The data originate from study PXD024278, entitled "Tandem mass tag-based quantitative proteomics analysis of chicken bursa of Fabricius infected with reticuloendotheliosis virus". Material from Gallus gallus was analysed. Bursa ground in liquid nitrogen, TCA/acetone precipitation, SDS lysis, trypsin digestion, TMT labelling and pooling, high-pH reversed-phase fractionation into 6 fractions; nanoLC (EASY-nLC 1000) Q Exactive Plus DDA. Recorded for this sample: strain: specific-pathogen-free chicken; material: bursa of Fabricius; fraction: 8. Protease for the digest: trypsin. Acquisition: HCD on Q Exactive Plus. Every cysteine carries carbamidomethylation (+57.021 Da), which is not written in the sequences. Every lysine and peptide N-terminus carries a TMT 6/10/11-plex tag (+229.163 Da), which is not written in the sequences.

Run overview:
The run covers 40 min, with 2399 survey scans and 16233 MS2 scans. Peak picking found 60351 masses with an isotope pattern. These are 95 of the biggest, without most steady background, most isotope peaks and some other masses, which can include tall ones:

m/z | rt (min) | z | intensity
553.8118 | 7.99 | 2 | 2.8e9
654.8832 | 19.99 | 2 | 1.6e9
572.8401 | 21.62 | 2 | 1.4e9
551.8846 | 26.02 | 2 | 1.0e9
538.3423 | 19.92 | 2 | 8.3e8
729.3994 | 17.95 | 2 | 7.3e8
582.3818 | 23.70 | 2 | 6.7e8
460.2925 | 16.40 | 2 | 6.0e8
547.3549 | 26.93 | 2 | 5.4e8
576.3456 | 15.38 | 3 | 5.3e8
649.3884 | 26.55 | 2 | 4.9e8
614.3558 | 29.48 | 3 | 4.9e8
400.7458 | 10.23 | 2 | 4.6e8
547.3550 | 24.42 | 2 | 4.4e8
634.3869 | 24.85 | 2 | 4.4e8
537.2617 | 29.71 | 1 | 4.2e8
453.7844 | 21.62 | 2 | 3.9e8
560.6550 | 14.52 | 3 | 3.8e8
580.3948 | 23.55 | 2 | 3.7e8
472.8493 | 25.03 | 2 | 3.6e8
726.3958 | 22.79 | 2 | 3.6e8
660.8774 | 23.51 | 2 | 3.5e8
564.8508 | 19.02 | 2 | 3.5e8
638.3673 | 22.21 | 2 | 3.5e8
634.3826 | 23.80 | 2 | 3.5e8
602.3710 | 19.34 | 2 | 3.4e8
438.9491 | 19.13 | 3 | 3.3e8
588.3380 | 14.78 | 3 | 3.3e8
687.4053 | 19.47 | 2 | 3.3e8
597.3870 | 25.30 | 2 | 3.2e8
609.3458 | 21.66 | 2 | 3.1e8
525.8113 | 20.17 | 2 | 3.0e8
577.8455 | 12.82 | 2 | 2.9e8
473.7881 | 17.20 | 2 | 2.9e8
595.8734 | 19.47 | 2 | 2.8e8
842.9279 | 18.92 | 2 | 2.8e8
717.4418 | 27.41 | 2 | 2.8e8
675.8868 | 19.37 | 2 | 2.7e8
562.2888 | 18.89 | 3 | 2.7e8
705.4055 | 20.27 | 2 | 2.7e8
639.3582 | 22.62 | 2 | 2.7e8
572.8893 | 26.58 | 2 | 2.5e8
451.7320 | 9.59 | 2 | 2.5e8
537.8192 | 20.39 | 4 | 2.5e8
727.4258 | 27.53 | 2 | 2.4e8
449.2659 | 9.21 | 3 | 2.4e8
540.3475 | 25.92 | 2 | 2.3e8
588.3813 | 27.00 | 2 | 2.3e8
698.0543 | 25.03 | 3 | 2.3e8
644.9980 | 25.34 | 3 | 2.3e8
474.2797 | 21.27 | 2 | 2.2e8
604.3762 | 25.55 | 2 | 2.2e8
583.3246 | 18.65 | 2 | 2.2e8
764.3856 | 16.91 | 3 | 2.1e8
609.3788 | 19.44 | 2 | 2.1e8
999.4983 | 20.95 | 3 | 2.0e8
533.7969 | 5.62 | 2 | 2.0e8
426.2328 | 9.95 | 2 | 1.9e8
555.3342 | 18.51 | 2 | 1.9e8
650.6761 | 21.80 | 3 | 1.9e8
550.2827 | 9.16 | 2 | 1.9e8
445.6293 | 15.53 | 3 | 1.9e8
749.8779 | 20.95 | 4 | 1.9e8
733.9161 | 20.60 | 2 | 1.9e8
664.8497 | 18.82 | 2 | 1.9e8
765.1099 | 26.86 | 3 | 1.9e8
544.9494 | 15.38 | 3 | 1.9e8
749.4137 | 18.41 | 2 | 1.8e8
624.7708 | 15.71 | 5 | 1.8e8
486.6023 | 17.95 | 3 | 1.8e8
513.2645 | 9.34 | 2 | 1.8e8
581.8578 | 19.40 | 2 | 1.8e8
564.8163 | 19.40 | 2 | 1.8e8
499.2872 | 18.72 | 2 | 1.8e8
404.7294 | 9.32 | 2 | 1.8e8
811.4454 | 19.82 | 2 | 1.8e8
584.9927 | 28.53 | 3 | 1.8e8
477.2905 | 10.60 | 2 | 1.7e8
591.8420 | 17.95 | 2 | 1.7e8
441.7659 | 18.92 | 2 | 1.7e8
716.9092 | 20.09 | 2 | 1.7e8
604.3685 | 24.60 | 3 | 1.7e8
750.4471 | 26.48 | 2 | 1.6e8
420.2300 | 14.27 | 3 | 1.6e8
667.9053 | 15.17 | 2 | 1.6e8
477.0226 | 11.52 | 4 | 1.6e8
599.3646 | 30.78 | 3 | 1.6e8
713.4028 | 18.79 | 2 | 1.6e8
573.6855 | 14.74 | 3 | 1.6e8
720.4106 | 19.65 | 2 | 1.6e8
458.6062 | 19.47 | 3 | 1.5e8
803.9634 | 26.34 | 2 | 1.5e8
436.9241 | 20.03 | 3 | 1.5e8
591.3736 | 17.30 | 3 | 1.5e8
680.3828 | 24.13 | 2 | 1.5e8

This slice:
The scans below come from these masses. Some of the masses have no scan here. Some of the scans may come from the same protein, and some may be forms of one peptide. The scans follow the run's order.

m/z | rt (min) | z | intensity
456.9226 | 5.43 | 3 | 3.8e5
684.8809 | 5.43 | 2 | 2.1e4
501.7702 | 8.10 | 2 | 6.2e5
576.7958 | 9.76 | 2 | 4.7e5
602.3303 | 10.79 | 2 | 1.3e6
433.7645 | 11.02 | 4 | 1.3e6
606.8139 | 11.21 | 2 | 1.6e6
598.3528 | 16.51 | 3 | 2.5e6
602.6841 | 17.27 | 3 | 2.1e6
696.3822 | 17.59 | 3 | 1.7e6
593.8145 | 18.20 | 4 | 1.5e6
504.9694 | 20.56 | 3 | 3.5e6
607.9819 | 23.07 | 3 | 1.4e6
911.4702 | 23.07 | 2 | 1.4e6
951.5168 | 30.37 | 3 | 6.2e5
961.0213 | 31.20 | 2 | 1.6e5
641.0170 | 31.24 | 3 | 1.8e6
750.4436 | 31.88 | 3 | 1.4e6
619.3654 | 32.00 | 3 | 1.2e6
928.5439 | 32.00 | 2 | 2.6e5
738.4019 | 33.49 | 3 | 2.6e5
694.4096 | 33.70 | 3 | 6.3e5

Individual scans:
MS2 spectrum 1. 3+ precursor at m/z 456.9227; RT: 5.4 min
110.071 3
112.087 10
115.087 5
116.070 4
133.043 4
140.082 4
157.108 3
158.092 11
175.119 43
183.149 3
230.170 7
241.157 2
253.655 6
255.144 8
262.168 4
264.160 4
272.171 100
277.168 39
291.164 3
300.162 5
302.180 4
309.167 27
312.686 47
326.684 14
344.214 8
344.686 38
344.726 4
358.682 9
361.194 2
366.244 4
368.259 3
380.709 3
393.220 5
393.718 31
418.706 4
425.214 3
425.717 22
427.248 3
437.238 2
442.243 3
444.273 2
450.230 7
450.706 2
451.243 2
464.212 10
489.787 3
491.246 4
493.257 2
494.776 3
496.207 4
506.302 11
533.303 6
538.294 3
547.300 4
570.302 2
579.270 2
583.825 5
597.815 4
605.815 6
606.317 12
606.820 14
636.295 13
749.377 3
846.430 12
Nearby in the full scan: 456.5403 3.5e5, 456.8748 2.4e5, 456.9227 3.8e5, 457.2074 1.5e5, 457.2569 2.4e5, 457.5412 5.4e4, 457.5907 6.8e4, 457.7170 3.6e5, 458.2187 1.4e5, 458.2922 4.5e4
Candidate sequences: {"HRPLGESSTR": 0.99}
Peak labels: immonium H 110.071, immonium R-NH3 112.087, y1-H2O 157.108, y1-NH3 158.092, y1 175.119, cleaved tag 230.170, b2-NH3^2+ 253.655, b2^2+ 262.168, b3-NH3^2+ 302.180, y4 450.230, p-NH3^3+ 451.243, y9-NH3^2+ 493.257, b7-H2O^2+ 494.776, b2-NH3 506.302, b8-H2O^2+ 538.294, b8^2+ 547.300, y5 579.270, y6 636.295, y7 749.377, y8 846.430

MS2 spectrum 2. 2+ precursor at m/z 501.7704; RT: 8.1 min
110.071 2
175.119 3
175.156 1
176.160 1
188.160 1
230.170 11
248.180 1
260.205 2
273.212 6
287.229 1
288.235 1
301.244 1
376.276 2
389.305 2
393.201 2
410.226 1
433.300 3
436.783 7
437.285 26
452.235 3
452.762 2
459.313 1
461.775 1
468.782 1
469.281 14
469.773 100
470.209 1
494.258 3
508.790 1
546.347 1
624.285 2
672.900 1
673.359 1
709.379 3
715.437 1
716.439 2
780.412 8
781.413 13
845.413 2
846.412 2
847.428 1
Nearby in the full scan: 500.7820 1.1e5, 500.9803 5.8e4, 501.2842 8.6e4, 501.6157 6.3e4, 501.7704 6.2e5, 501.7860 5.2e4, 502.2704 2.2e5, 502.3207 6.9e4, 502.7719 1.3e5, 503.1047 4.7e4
Candidate sequences: unknown

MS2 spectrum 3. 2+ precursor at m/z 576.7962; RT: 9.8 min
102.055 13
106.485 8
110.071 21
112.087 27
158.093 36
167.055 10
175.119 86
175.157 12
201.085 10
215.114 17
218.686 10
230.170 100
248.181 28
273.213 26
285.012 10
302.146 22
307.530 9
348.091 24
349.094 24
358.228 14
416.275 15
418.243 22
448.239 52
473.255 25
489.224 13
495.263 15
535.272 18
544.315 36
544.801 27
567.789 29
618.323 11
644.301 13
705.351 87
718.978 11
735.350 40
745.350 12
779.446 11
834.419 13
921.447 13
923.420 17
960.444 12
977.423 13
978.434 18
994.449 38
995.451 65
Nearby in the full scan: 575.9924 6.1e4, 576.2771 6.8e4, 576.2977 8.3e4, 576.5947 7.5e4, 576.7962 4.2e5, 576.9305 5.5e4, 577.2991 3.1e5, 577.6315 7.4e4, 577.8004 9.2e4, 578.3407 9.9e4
Candidate sequences: {"W[Dioxidation]SAEVSGR": 0.90}
Peak labels: immonium E 102.055, immonium R-NH3 112.087, y1-NH3 158.093, y1 175.119, int. AE 201.085, y2-NH3 215.114, cleaved tag 230.170, y3-NH3 302.146, y4 418.243, b1 448.239, b2 535.272, p-H2O^2+ 567.789, y6 618.323, y7 705.351, b4 735.350, b5 834.419, b6 921.447

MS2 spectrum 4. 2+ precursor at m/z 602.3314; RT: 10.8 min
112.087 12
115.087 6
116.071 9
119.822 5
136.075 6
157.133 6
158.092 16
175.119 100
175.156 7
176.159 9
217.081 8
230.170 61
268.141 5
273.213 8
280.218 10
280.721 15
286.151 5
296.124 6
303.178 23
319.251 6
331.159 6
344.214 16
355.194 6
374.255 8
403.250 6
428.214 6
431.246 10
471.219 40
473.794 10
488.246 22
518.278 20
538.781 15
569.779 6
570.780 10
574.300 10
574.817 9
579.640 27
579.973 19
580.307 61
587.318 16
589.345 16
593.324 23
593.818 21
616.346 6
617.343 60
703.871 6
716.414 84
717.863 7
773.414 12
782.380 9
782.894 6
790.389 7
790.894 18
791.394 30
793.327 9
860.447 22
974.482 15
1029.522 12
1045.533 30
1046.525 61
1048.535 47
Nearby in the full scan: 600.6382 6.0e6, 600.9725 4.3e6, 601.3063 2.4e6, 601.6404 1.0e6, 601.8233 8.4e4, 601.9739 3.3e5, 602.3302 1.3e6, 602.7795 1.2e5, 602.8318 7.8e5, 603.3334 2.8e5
Candidate sequences: {"NSSVVPSER": 0.99}
Peak labels: immonium R-NH3 112.087, y1-NH3 158.092, y1 175.119, int. SE 217.081, cleaved tag 230.170, y2-H2O 286.151, b1 344.214, a2 403.250, b2 431.246, y4-NH3 471.219, y4 488.246, b3 518.278, y5 587.318, p-H2O^2+ 593.324, p-NH3^2+ 593.818, b4 617.343, b5 716.414, y7 773.414, y8 860.447

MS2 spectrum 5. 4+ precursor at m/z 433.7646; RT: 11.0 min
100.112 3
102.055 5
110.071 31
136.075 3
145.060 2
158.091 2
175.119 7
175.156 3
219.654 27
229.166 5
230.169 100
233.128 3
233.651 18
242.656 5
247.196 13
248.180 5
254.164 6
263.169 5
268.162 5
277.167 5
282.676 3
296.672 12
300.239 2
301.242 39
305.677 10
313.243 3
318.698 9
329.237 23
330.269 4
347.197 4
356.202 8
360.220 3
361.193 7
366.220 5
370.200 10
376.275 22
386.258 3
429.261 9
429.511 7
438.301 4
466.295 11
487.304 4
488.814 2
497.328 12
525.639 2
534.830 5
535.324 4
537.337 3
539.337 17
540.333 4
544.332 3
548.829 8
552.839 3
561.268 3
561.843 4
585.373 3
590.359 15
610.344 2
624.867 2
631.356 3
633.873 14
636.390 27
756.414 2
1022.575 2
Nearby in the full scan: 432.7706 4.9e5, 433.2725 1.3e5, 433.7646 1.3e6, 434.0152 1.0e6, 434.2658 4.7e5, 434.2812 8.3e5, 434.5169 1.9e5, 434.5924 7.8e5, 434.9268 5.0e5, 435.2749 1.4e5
Candidate sequences: {"VHSGEKPYK": 0.99}
Peak labels: immonium E 102.055, immonium H 110.071, immonium Y 136.075, int. SG 145.060, cleaved tag 230.169, b2^2+ 233.651, b3-H2O^2+ 268.162, b3^2+ 277.167, b4-H2O^2+ 296.672, a1 301.242, b4^2+ 305.677, y3^2+ 318.698, b1 329.237, b5-H2O^2+ 361.193, b6^3+ 366.220, b5^2+ 370.200, y1 376.275, p-H2O^4+ 429.261, p-NH3^4+ 429.511, a2 438.301, b2 466.295, int. EK 487.304, y4-NH3^2+ 488.814, y4^2+ 497.328, y2 539.337, b6^2+ 548.829, y5-H2O^2+ 552.839, y5^2+ 561.843, y6^2+ 590.359, b4 610.344, y7-H2O^2+ 624.867, int. SGEK 631.356, y7^2+ 633.873, y3 636.390

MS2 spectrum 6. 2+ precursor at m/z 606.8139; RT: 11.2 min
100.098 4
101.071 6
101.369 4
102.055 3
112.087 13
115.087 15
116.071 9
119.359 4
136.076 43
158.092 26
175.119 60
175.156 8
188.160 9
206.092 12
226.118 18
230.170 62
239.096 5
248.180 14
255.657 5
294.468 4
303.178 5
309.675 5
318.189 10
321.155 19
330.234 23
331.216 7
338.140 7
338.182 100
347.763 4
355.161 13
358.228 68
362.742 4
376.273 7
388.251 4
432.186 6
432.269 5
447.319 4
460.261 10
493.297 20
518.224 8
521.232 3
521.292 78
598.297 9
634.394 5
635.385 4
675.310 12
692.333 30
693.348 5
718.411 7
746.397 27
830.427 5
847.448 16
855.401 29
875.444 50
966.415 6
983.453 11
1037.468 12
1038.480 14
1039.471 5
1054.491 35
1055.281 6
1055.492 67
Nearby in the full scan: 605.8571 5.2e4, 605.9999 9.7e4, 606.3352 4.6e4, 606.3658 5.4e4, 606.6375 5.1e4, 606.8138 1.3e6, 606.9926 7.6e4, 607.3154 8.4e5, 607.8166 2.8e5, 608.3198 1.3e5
Candidate sequences: {"QYPQEYR": 0.95}
Peak labels: immonium Q 101.071, immonium E 102.055, immonium R-NH3 112.087, immonium Y 136.076, y1-NH3 158.092, y1 175.119, int. PQ 226.118, cleaved tag 230.170, y2-NH3 321.155, a1 330.234, y2 338.182, int. PQE 355.161, b1 358.228, a2 493.297, int. YPQE 518.224, b2 521.292, p-NH3^2+ 598.297, y5-NH3 675.310, y5 692.333, a4 718.411, b4 746.397, a5 847.448, y6 855.401, b5 875.444

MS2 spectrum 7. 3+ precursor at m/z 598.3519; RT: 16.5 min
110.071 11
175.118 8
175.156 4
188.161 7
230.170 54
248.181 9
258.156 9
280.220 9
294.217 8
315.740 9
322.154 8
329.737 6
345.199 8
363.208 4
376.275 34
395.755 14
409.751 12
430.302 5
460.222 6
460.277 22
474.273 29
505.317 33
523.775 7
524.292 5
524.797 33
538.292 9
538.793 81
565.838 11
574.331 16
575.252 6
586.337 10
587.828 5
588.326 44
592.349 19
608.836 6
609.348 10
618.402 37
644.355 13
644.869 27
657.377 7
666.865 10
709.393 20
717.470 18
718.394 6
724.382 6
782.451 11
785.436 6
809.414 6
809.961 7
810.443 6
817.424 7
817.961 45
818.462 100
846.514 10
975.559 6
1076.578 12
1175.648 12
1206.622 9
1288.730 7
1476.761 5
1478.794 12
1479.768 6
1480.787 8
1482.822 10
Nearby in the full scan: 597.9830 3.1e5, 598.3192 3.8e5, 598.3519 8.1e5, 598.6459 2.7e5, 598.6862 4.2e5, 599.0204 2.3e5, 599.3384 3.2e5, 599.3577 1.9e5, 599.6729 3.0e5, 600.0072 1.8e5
Candidate sequences: {"KACEEVLEK": 0.99}
Peak labels: cleaved tag 230.170, b1^2+ 294.217, b2^2+ 329.737, y1 376.275, b3^2+ 409.751, b4^2+ 474.273, y2 505.317, b5^2+ 538.793, b6^2+ 588.326, p-H2O^3+ 592.349, y3 618.402, b7^2+ 644.869, b8^2+ 709.393, y4 717.470, y5 846.514, y6 975.559, b5 1076.578, b6 1175.648, y8 1206.622, b7 1288.730

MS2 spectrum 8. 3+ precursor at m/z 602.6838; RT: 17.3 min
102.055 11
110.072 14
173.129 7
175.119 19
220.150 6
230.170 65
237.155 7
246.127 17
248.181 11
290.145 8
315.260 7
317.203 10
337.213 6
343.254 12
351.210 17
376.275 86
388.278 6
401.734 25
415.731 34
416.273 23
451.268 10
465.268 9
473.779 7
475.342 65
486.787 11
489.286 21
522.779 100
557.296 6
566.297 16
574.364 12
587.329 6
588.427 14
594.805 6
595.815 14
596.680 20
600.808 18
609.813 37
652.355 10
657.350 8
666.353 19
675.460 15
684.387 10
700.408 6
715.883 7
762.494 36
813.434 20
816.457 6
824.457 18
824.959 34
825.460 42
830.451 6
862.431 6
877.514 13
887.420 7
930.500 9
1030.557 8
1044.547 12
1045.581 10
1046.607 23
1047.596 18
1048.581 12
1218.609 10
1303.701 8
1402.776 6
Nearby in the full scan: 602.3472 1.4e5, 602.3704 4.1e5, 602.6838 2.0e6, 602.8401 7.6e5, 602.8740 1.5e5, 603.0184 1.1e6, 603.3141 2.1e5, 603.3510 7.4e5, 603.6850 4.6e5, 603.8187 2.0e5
Candidate sequences: {"SRVEEVDSSLVK": 0.99}
Peak labels: immonium E 102.055, cleaved tag 230.170, b2^2+ 237.155, b1 317.203, b4^2+ 351.210, y1 376.275, b5^2+ 415.731, b6^2+ 465.268, y2 475.342, b7^2+ 522.779, b8-H2O^2+ 557.296, b8^2+ 566.297, y3 588.427, p-H2O^3+ 596.680, b9-H2O^2+ 600.808, b9^2+ 609.813, b10-H2O^2+ 657.350, b10^2+ 666.353, y4 675.460, b4-NH3 684.387, b11^2+ 715.883, y5 762.494, b5-NH3 813.434, b5 830.451, y6 877.514, b7 1044.547, b9 1218.609

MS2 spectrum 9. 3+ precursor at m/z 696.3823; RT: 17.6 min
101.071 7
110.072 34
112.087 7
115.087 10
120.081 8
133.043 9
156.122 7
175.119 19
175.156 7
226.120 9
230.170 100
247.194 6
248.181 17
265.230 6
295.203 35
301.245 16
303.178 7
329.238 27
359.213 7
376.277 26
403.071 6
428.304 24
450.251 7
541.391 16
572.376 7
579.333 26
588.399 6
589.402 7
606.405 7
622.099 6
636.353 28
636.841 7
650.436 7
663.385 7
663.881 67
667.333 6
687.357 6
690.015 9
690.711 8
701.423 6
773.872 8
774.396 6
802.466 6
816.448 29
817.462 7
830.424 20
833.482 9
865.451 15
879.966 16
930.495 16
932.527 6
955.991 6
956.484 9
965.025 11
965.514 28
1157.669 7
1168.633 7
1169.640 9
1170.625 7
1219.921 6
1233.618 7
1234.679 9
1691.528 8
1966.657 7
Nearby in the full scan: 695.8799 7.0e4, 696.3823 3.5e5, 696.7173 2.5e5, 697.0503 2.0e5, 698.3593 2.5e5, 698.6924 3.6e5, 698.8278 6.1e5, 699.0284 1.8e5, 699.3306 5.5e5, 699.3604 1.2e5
Candidate sequences: {"VVICDNPQVEN[Deamidated]GRK": 0.98}
Peak labels: immonium Q 101.071, immonium R-NH3 112.087, immonium C(cam) 133.043, cleaved tag 230.170, y3^2+ 295.203, a1 301.245, b1 329.238, y1 376.277, b2 428.304, b3 541.391, y3-NH3 572.376, y8^2+ 579.333, y3 589.402, y9^2+ 636.353, p-NH3^3+ 690.711, b4 701.423, y11^2+ 773.872, b5 816.448, y12^2+ 830.424, y5 833.482, y13^2+ 879.966, b6 930.495, y6 932.527, y8 1157.669

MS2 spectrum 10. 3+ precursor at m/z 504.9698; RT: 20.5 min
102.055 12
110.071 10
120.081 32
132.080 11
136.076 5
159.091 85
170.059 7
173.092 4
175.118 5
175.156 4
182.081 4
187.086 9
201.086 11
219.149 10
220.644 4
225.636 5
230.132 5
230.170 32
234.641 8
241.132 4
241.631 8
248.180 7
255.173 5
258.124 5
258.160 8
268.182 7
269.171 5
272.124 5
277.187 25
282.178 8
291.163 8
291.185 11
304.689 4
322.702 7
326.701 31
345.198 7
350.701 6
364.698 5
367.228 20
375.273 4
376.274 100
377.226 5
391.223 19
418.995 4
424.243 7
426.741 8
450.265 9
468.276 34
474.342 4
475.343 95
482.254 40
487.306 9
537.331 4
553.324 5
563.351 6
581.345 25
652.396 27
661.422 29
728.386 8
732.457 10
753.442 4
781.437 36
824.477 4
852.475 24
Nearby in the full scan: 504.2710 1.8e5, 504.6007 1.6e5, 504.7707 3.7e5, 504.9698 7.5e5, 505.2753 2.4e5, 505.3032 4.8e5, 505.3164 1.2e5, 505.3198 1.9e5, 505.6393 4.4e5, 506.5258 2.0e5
Candidate sequences: {"HTLAEAWVK": 0.99}
Peak labels: immonium E 102.055, immonium H 110.071, immonium W 159.091, int. AE-CO 173.092, int. AE 201.086, b2-H2O^2+ 225.636, cleaved tag 230.170, b2^2+ 234.641, int. AW 258.124, int. AEA 272.124, b3-H2O^2+ 282.178, b3^2+ 291.185, y3-NH3^2+ 322.702, b4^2+ 326.701, b1 367.228, y1 376.274, b5^2+ 391.223, b6^2+ 426.741, b2-H2O 450.265, b2 468.276, y2 475.343, b3-H2O 563.351, b4 652.396, y3 661.422, y4 732.457, a5 753.442, b5 781.437, a6 824.477, b6 852.475

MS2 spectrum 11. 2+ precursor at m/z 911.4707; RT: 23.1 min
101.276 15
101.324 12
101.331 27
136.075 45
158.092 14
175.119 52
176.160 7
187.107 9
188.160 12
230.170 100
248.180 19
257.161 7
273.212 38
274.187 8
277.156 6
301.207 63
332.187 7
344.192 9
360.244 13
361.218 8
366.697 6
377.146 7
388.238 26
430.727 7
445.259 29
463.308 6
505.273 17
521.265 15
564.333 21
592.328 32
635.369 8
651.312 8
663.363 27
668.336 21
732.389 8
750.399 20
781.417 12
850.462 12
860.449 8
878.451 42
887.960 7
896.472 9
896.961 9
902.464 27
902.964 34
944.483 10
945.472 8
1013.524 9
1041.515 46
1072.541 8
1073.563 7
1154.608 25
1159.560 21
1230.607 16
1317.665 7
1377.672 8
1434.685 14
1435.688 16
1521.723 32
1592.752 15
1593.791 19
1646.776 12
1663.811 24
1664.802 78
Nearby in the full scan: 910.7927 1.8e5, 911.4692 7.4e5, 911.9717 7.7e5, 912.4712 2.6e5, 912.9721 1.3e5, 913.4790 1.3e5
Candidate sequences: {"ASGFASQYIYGSSVR": 0.99}
Peak labels: immonium Y 136.075, y1-NH3 158.092, y1 175.119, int. SV 187.107, cleaved tag 230.170, y2-NH3 257.161, a1 273.212, y2 274.187, int. YI 277.156, b1 301.207, y3-NH3 344.192, a2 360.244, y3 361.218, b2 388.238, b3 445.259, y5 505.273, a4 564.333, b4 592.328, a5 635.369, y6-NH3 651.312, b5 663.363, y6 668.336, b6-H2O 732.389, b6 750.399, y7 781.417, a7 850.462, b7-H2O 860.449, b7 878.451, p-H2O^2+ 902.464, p-NH3^2+ 902.964, y8 944.483, a8 1013.524, b8 1041.515, y9 1072.541, b9 1154.608, y10 1159.560, y11 1230.607, b10 1317.665, y12 1377.672, y13 1434.685, y13 isotope 1435.688, y14 1521.723

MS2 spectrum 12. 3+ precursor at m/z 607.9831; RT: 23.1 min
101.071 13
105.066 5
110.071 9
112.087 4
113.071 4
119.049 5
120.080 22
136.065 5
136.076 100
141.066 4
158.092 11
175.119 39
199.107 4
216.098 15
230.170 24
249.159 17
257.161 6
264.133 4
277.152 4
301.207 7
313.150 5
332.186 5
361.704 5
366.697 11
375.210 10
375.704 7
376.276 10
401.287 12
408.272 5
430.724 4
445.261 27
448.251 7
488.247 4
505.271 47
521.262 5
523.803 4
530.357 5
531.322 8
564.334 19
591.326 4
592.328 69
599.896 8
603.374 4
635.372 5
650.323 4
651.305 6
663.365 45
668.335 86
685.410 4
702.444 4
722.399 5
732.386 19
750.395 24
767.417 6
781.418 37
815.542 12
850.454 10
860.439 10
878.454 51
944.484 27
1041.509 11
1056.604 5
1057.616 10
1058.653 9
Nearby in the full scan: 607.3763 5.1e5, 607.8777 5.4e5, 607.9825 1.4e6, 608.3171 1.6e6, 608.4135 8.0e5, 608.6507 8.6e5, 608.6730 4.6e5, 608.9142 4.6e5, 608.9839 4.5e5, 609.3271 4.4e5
The same neutral mass as scan 11, in a different charge state and at about the same time. Shared peaks include that scan's b6, b7, b8, y1, y5, y6, y7 and y8.
Candidate sequences: {"ASGFASQYIYGSSVR": 0.99}
Peak labels: immonium Q 101.071, immonium R-NH3 112.087, immonium F 120.080, immonium Y 136.076, y1-NH3 158.092, y1 175.119, int. SQ 216.098, cleaved tag 230.170, int. YI-CO 249.159, y2-NH3 257.161, int. YI 277.152, b1 301.207, b3 445.261, y4 448.251, y5-NH3 488.247, y5 505.271, a4 564.334, b4 592.328, a5 635.372, y6-H2O 650.323, y6-NH3 651.305, b5 663.365, y6 668.335, a6 722.399, b6-H2O 732.386, b6 750.395, y7 781.418, b7-H2O 860.439, b7 878.454, y8 944.484, b8 1041.509

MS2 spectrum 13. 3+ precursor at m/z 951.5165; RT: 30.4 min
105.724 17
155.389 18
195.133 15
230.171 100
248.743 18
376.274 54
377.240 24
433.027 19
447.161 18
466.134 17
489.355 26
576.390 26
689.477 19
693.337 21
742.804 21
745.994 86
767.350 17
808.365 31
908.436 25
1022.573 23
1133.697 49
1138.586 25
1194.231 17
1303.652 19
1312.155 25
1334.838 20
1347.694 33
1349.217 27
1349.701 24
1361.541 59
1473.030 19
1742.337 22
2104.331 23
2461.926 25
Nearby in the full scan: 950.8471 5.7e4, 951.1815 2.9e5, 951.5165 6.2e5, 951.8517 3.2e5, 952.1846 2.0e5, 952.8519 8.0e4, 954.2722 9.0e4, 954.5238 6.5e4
Candidate sequences: {"FSNDDSSTYDKPVTFLSLK via the M+1 peak": 0.99}
Peak labels: cleaved tag 230.171, y1 376.274, b1 377.240, y2 489.355, y3 576.390, y4 689.477, b4 693.337, y9^2+ 745.994, b5 808.365, b12^2+ 908.436, y14^2+ 1022.573, y8 1133.697, b16^2+ 1138.586

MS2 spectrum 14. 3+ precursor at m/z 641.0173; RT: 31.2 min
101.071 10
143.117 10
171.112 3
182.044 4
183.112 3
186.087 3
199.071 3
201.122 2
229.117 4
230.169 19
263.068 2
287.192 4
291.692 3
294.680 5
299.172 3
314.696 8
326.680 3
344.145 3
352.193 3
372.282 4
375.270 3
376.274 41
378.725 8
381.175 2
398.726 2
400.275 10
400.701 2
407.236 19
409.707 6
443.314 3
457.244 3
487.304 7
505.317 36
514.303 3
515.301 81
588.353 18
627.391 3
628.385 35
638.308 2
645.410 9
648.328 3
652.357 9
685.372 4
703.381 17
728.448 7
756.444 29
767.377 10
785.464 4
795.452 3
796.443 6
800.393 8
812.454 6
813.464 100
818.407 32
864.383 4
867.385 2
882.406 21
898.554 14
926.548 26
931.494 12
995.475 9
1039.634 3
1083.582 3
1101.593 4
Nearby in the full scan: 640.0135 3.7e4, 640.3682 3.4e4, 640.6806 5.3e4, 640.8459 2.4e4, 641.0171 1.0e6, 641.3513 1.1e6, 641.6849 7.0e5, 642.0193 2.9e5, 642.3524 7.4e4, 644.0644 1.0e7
Candidate sequences: {"GLDLQGLLDDM[Oxidation]EK": 0.99}
Peak labels: immonium Q 101.071, int. GL-CO 143.117, int. GL 171.112, int. QG 186.087, int. LD-CO 201.122, int. LD 229.117, cleaved tag 230.169, int. DM[Oxidation] 263.068, b1 287.192, y3-CH4SO^2+ 294.680, int. LQG 299.172, y3^2+ 326.680, int. LDD 344.145, a2 372.282, y1 376.274, b2 400.275, a3 487.304, y2 505.317, b3 515.301, y3-CH4SO 588.353, b4 628.385, y3 652.357, y4-CH4SO 703.381, a5 728.448, b5 756.444, y4 767.377, b6-H2O 795.452, b6-NH3 796.443, b6 813.464, y5-CH4SO 818.407, y5 882.406, a7 898.554, b7 926.548, y6-CH4SO 931.494, b8 1039.634, y8-CH4SO 1101.593

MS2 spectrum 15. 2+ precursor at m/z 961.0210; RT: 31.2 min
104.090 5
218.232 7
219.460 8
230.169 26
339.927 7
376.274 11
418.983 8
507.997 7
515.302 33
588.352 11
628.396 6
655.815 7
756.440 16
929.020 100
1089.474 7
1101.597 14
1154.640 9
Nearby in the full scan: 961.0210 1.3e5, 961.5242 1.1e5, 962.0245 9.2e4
Same neutral mass as scan 14, at another charge and at about the same time. Shared peaks include that scan's b3, b4, b5 and y1.
Candidate sequences: {"GLDLQGLLDDM[Oxidation]EK": 0.90}
Peak labels: cleaved tag 230.169, y1 376.274, b3 515.302, y3-CH4SO 588.352, b4 628.396, b5 756.440, p-CH4SO^2+ 929.020, y8-CH4SO 1101.597, b9 1154.640

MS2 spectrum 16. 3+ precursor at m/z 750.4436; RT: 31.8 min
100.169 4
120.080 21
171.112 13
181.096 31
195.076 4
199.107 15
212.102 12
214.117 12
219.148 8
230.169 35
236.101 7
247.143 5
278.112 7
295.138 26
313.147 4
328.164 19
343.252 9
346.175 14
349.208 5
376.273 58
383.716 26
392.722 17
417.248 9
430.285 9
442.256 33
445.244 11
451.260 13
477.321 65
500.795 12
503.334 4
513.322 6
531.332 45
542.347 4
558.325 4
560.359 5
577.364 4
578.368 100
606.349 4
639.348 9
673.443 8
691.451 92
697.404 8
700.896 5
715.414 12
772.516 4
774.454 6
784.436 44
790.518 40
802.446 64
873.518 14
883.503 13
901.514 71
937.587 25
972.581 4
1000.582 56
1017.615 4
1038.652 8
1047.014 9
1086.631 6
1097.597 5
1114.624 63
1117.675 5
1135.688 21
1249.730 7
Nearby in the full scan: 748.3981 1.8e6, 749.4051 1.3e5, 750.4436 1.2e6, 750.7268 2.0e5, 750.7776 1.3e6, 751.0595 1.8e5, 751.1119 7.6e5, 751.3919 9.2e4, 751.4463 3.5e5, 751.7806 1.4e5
Candidate sequences: {"LSTPSSVVNPTFVLTTK": 0.99}
Peak labels: immonium F 120.080, int. TP-CO 171.112, int. TP-H2O 181.096, int. TP 199.107, int. NP 212.102, int. VN 214.117, int. FV-CO 219.148, cleaved tag 230.169, int. FV 247.143, int. NPT-H2O 295.138, int. NPT 313.147, int. PTF-H2O 328.164, b1 343.252, int. PTF 346.175, y1 376.273, b2 430.285, int. PTFV 445.244, y2 477.321, a3 503.334, b3-H2O 513.322, b3 531.332, int. PTFVL 558.325, y3-H2O 560.359, y3 578.368, y4-H2O 673.443, y4 691.451, b5-H2O 697.404, b5 715.414, y5-H2O 772.516, a6 774.454, b6-H2O 784.436, y5 790.518, b6 802.446, a7 873.518, b7-H2O 883.503, b7 901.514, y6 937.587, a8 972.581, b8 1000.582, a9 1086.631, b9-NH3 1097.597, b9 1114.624, y8-H2O 1117.675, y8 1135.688, y9 1249.730

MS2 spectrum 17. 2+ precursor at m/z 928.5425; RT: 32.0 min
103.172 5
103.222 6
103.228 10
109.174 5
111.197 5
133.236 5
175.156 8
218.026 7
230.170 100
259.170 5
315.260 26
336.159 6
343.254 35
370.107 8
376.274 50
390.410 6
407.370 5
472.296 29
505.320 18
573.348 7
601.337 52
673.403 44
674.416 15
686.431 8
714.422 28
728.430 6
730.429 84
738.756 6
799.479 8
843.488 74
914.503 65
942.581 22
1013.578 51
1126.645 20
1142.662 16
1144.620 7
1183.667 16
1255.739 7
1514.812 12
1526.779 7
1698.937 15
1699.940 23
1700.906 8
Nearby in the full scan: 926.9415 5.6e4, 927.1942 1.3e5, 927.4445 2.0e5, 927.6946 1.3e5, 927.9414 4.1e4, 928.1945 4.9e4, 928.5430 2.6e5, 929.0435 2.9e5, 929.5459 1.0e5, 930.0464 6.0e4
Candidate sequences: {"IEEIEAVLGPAEK": 0.99}
Peak labels: cleaved tag 230.170, a1 315.260, b1 343.254, y1 376.274, b2 472.296, y2 505.320, a3 573.348, b3 601.337, y4 673.403, a4 686.431, b4 714.422, y5 730.429, b6 914.503, y7 942.581, b7 1013.578, b8 1126.645, y9 1142.662, b9 1183.667, y10 1255.739

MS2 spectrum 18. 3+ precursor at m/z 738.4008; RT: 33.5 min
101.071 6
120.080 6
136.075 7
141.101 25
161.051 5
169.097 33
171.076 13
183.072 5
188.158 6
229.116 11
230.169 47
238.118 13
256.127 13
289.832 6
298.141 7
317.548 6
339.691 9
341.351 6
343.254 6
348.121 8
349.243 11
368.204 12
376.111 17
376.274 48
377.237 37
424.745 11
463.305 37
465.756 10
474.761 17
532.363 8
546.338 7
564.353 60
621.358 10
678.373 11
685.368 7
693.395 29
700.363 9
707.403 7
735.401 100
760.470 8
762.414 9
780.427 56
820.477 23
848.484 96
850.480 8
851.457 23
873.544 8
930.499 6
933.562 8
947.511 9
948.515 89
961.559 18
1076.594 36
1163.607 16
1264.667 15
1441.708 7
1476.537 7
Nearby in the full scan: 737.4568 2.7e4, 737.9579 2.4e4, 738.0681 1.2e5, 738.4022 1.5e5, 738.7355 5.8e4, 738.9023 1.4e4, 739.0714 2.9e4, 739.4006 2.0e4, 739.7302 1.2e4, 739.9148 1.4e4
Candidate sequences: {"FPFGGLLDSTPASETSK via the M+1 peak": 0.99}
Peak labels: immonium F 120.080, int. PA-CO 141.101, int. PA 169.097, int. LD 229.116, cleaved tag 230.169, int. PAS-H2O 238.118, int. PAS 256.127, a1 349.243, y1 376.274, b1 377.237, y2 463.305, y7-H2O^2+ 465.756, y7^2+ 474.761, y3-H2O 546.338, y3 564.353, b3 621.358, b4 678.373, y4 693.395, a5 707.403, b5 735.401, y5-H2O 762.414, y5 780.427, b6 848.484, y6 851.457, y7-H2O 930.499, y7 948.515, b7 961.559, b8 1076.594, b10 1264.667

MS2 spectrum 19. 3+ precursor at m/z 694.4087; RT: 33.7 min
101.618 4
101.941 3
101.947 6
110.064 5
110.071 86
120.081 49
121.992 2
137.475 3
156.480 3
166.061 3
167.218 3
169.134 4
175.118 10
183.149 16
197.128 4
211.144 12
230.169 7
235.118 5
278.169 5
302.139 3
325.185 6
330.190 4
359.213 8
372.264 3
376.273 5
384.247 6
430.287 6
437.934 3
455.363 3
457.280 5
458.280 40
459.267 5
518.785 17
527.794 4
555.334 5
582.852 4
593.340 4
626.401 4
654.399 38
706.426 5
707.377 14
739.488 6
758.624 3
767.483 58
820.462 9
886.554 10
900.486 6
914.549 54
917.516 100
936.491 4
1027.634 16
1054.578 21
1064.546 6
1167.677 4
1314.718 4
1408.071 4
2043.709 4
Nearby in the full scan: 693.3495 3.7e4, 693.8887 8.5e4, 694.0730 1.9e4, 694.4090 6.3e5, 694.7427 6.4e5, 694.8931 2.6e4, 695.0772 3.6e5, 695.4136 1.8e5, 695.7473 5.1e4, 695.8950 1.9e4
Candidate sequences: {"EVPVIFIHPLNTGLFR": 0.99}
Peak labels: immonium H 110.071, immonium F 120.081, int. VP-CO 169.134, y1 175.118, int. PL-CO 183.149, int. VP 197.128, int. PL 211.144, cleaved tag 230.169, int. HP 235.118, int. PLN 325.185, b1 359.213, a2 430.287, int. PVIF 457.280, b2 458.280, y8^2+ 459.267, y9-H2O^2+ 518.785, y9^2+ 527.794, b3 555.334, b8^2+ 582.852, y5 593.340, a4 626.401, b4 654.399, y6 707.377, a5 739.488, b5 767.483, y7 820.462, a6 886.554, y8-NH3 900.486, b6 914.549, y8 917.516, b7 1027.634, y9 1054.578, y10 1167.677, y11 1314.718

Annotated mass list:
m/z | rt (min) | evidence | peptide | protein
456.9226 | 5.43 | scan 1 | HRPLGESSTR | LCOR
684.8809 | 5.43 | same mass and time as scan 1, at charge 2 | HRPLGESSTR | LCOR
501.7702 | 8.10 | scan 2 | not assigned | -
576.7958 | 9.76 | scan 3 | W[Dioxidation]SAEVSGR | TDP1
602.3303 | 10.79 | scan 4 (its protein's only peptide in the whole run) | NSSVVPSER | PTPRG (rests on one peptide)
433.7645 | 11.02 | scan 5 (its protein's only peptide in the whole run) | VHSGEKPYK | ZFP64 (rests on one peptide)
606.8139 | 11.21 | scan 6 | QYPQEYR | TDP1
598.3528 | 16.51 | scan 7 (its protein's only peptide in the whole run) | KACEEVLEK | PI4KB (rests on one peptide)
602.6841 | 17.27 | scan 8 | SRVEEVDSSLVK | SETDB1
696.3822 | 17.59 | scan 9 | VVICDNPQVEN[Deamidated]GRK | C4BPM
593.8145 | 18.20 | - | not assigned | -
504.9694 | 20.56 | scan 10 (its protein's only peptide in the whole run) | HTLAEAWVK | NMD3 (rests on one peptide)
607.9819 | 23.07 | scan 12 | ASGFASQYIYGSSVR | C4BPM
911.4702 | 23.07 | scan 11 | ASGFASQYIYGSSVR | C4BPM
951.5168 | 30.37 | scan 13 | FSNDDSSTYDKPVTFLSLK via the M+1 peak | RALGAPB
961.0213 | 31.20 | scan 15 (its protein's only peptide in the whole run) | GLDLQGLLDDM[Oxidation]EK | GOT1 (rests on one peptide)
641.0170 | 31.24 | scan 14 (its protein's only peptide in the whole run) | GLDLQGLLDDM[Oxidation]EK | GOT1 (rests on one peptide)
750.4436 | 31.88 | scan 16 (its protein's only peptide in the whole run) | LSTPSSVVNPTFVLTTK | ZC3HAV1 (rests on one peptide)
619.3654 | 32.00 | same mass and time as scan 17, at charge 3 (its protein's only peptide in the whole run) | IEEIEAVLGPAEK | LAMB3 (rests on one peptide)
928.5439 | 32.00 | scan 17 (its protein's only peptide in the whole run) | IEEIEAVLGPAEK | LAMB3 (rests on one peptide)
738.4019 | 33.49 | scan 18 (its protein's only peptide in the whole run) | FPFGGLLDSTPASETSK via the M+1 peak | SALL1 (rests on one peptide)
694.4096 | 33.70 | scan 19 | EVPVIFIHPLNTGLFR | RALGAPB

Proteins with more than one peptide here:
- Scans 3 and 6: 2 peptides of Tyrosyl-DNA phosphodiesterase 1 (TDP1, A0A8V0YVD4). These scans cover residues 209-215 and 476-483 of its 606 residues.
- Scans 9, 11 and 12: 2 peptides of Complement component 4 binding protein, membrane (C4BPM, A0A8V1A2Q9). These scans cover residues 216-244 of its 462 residues.
- Scans 13 and 19: 2 peptides of Ral GTPase-activating protein subunit beta (RALGAPB, R4GK99). These scans cover residues 652-670 and 1401-1416 of its 1507 residues.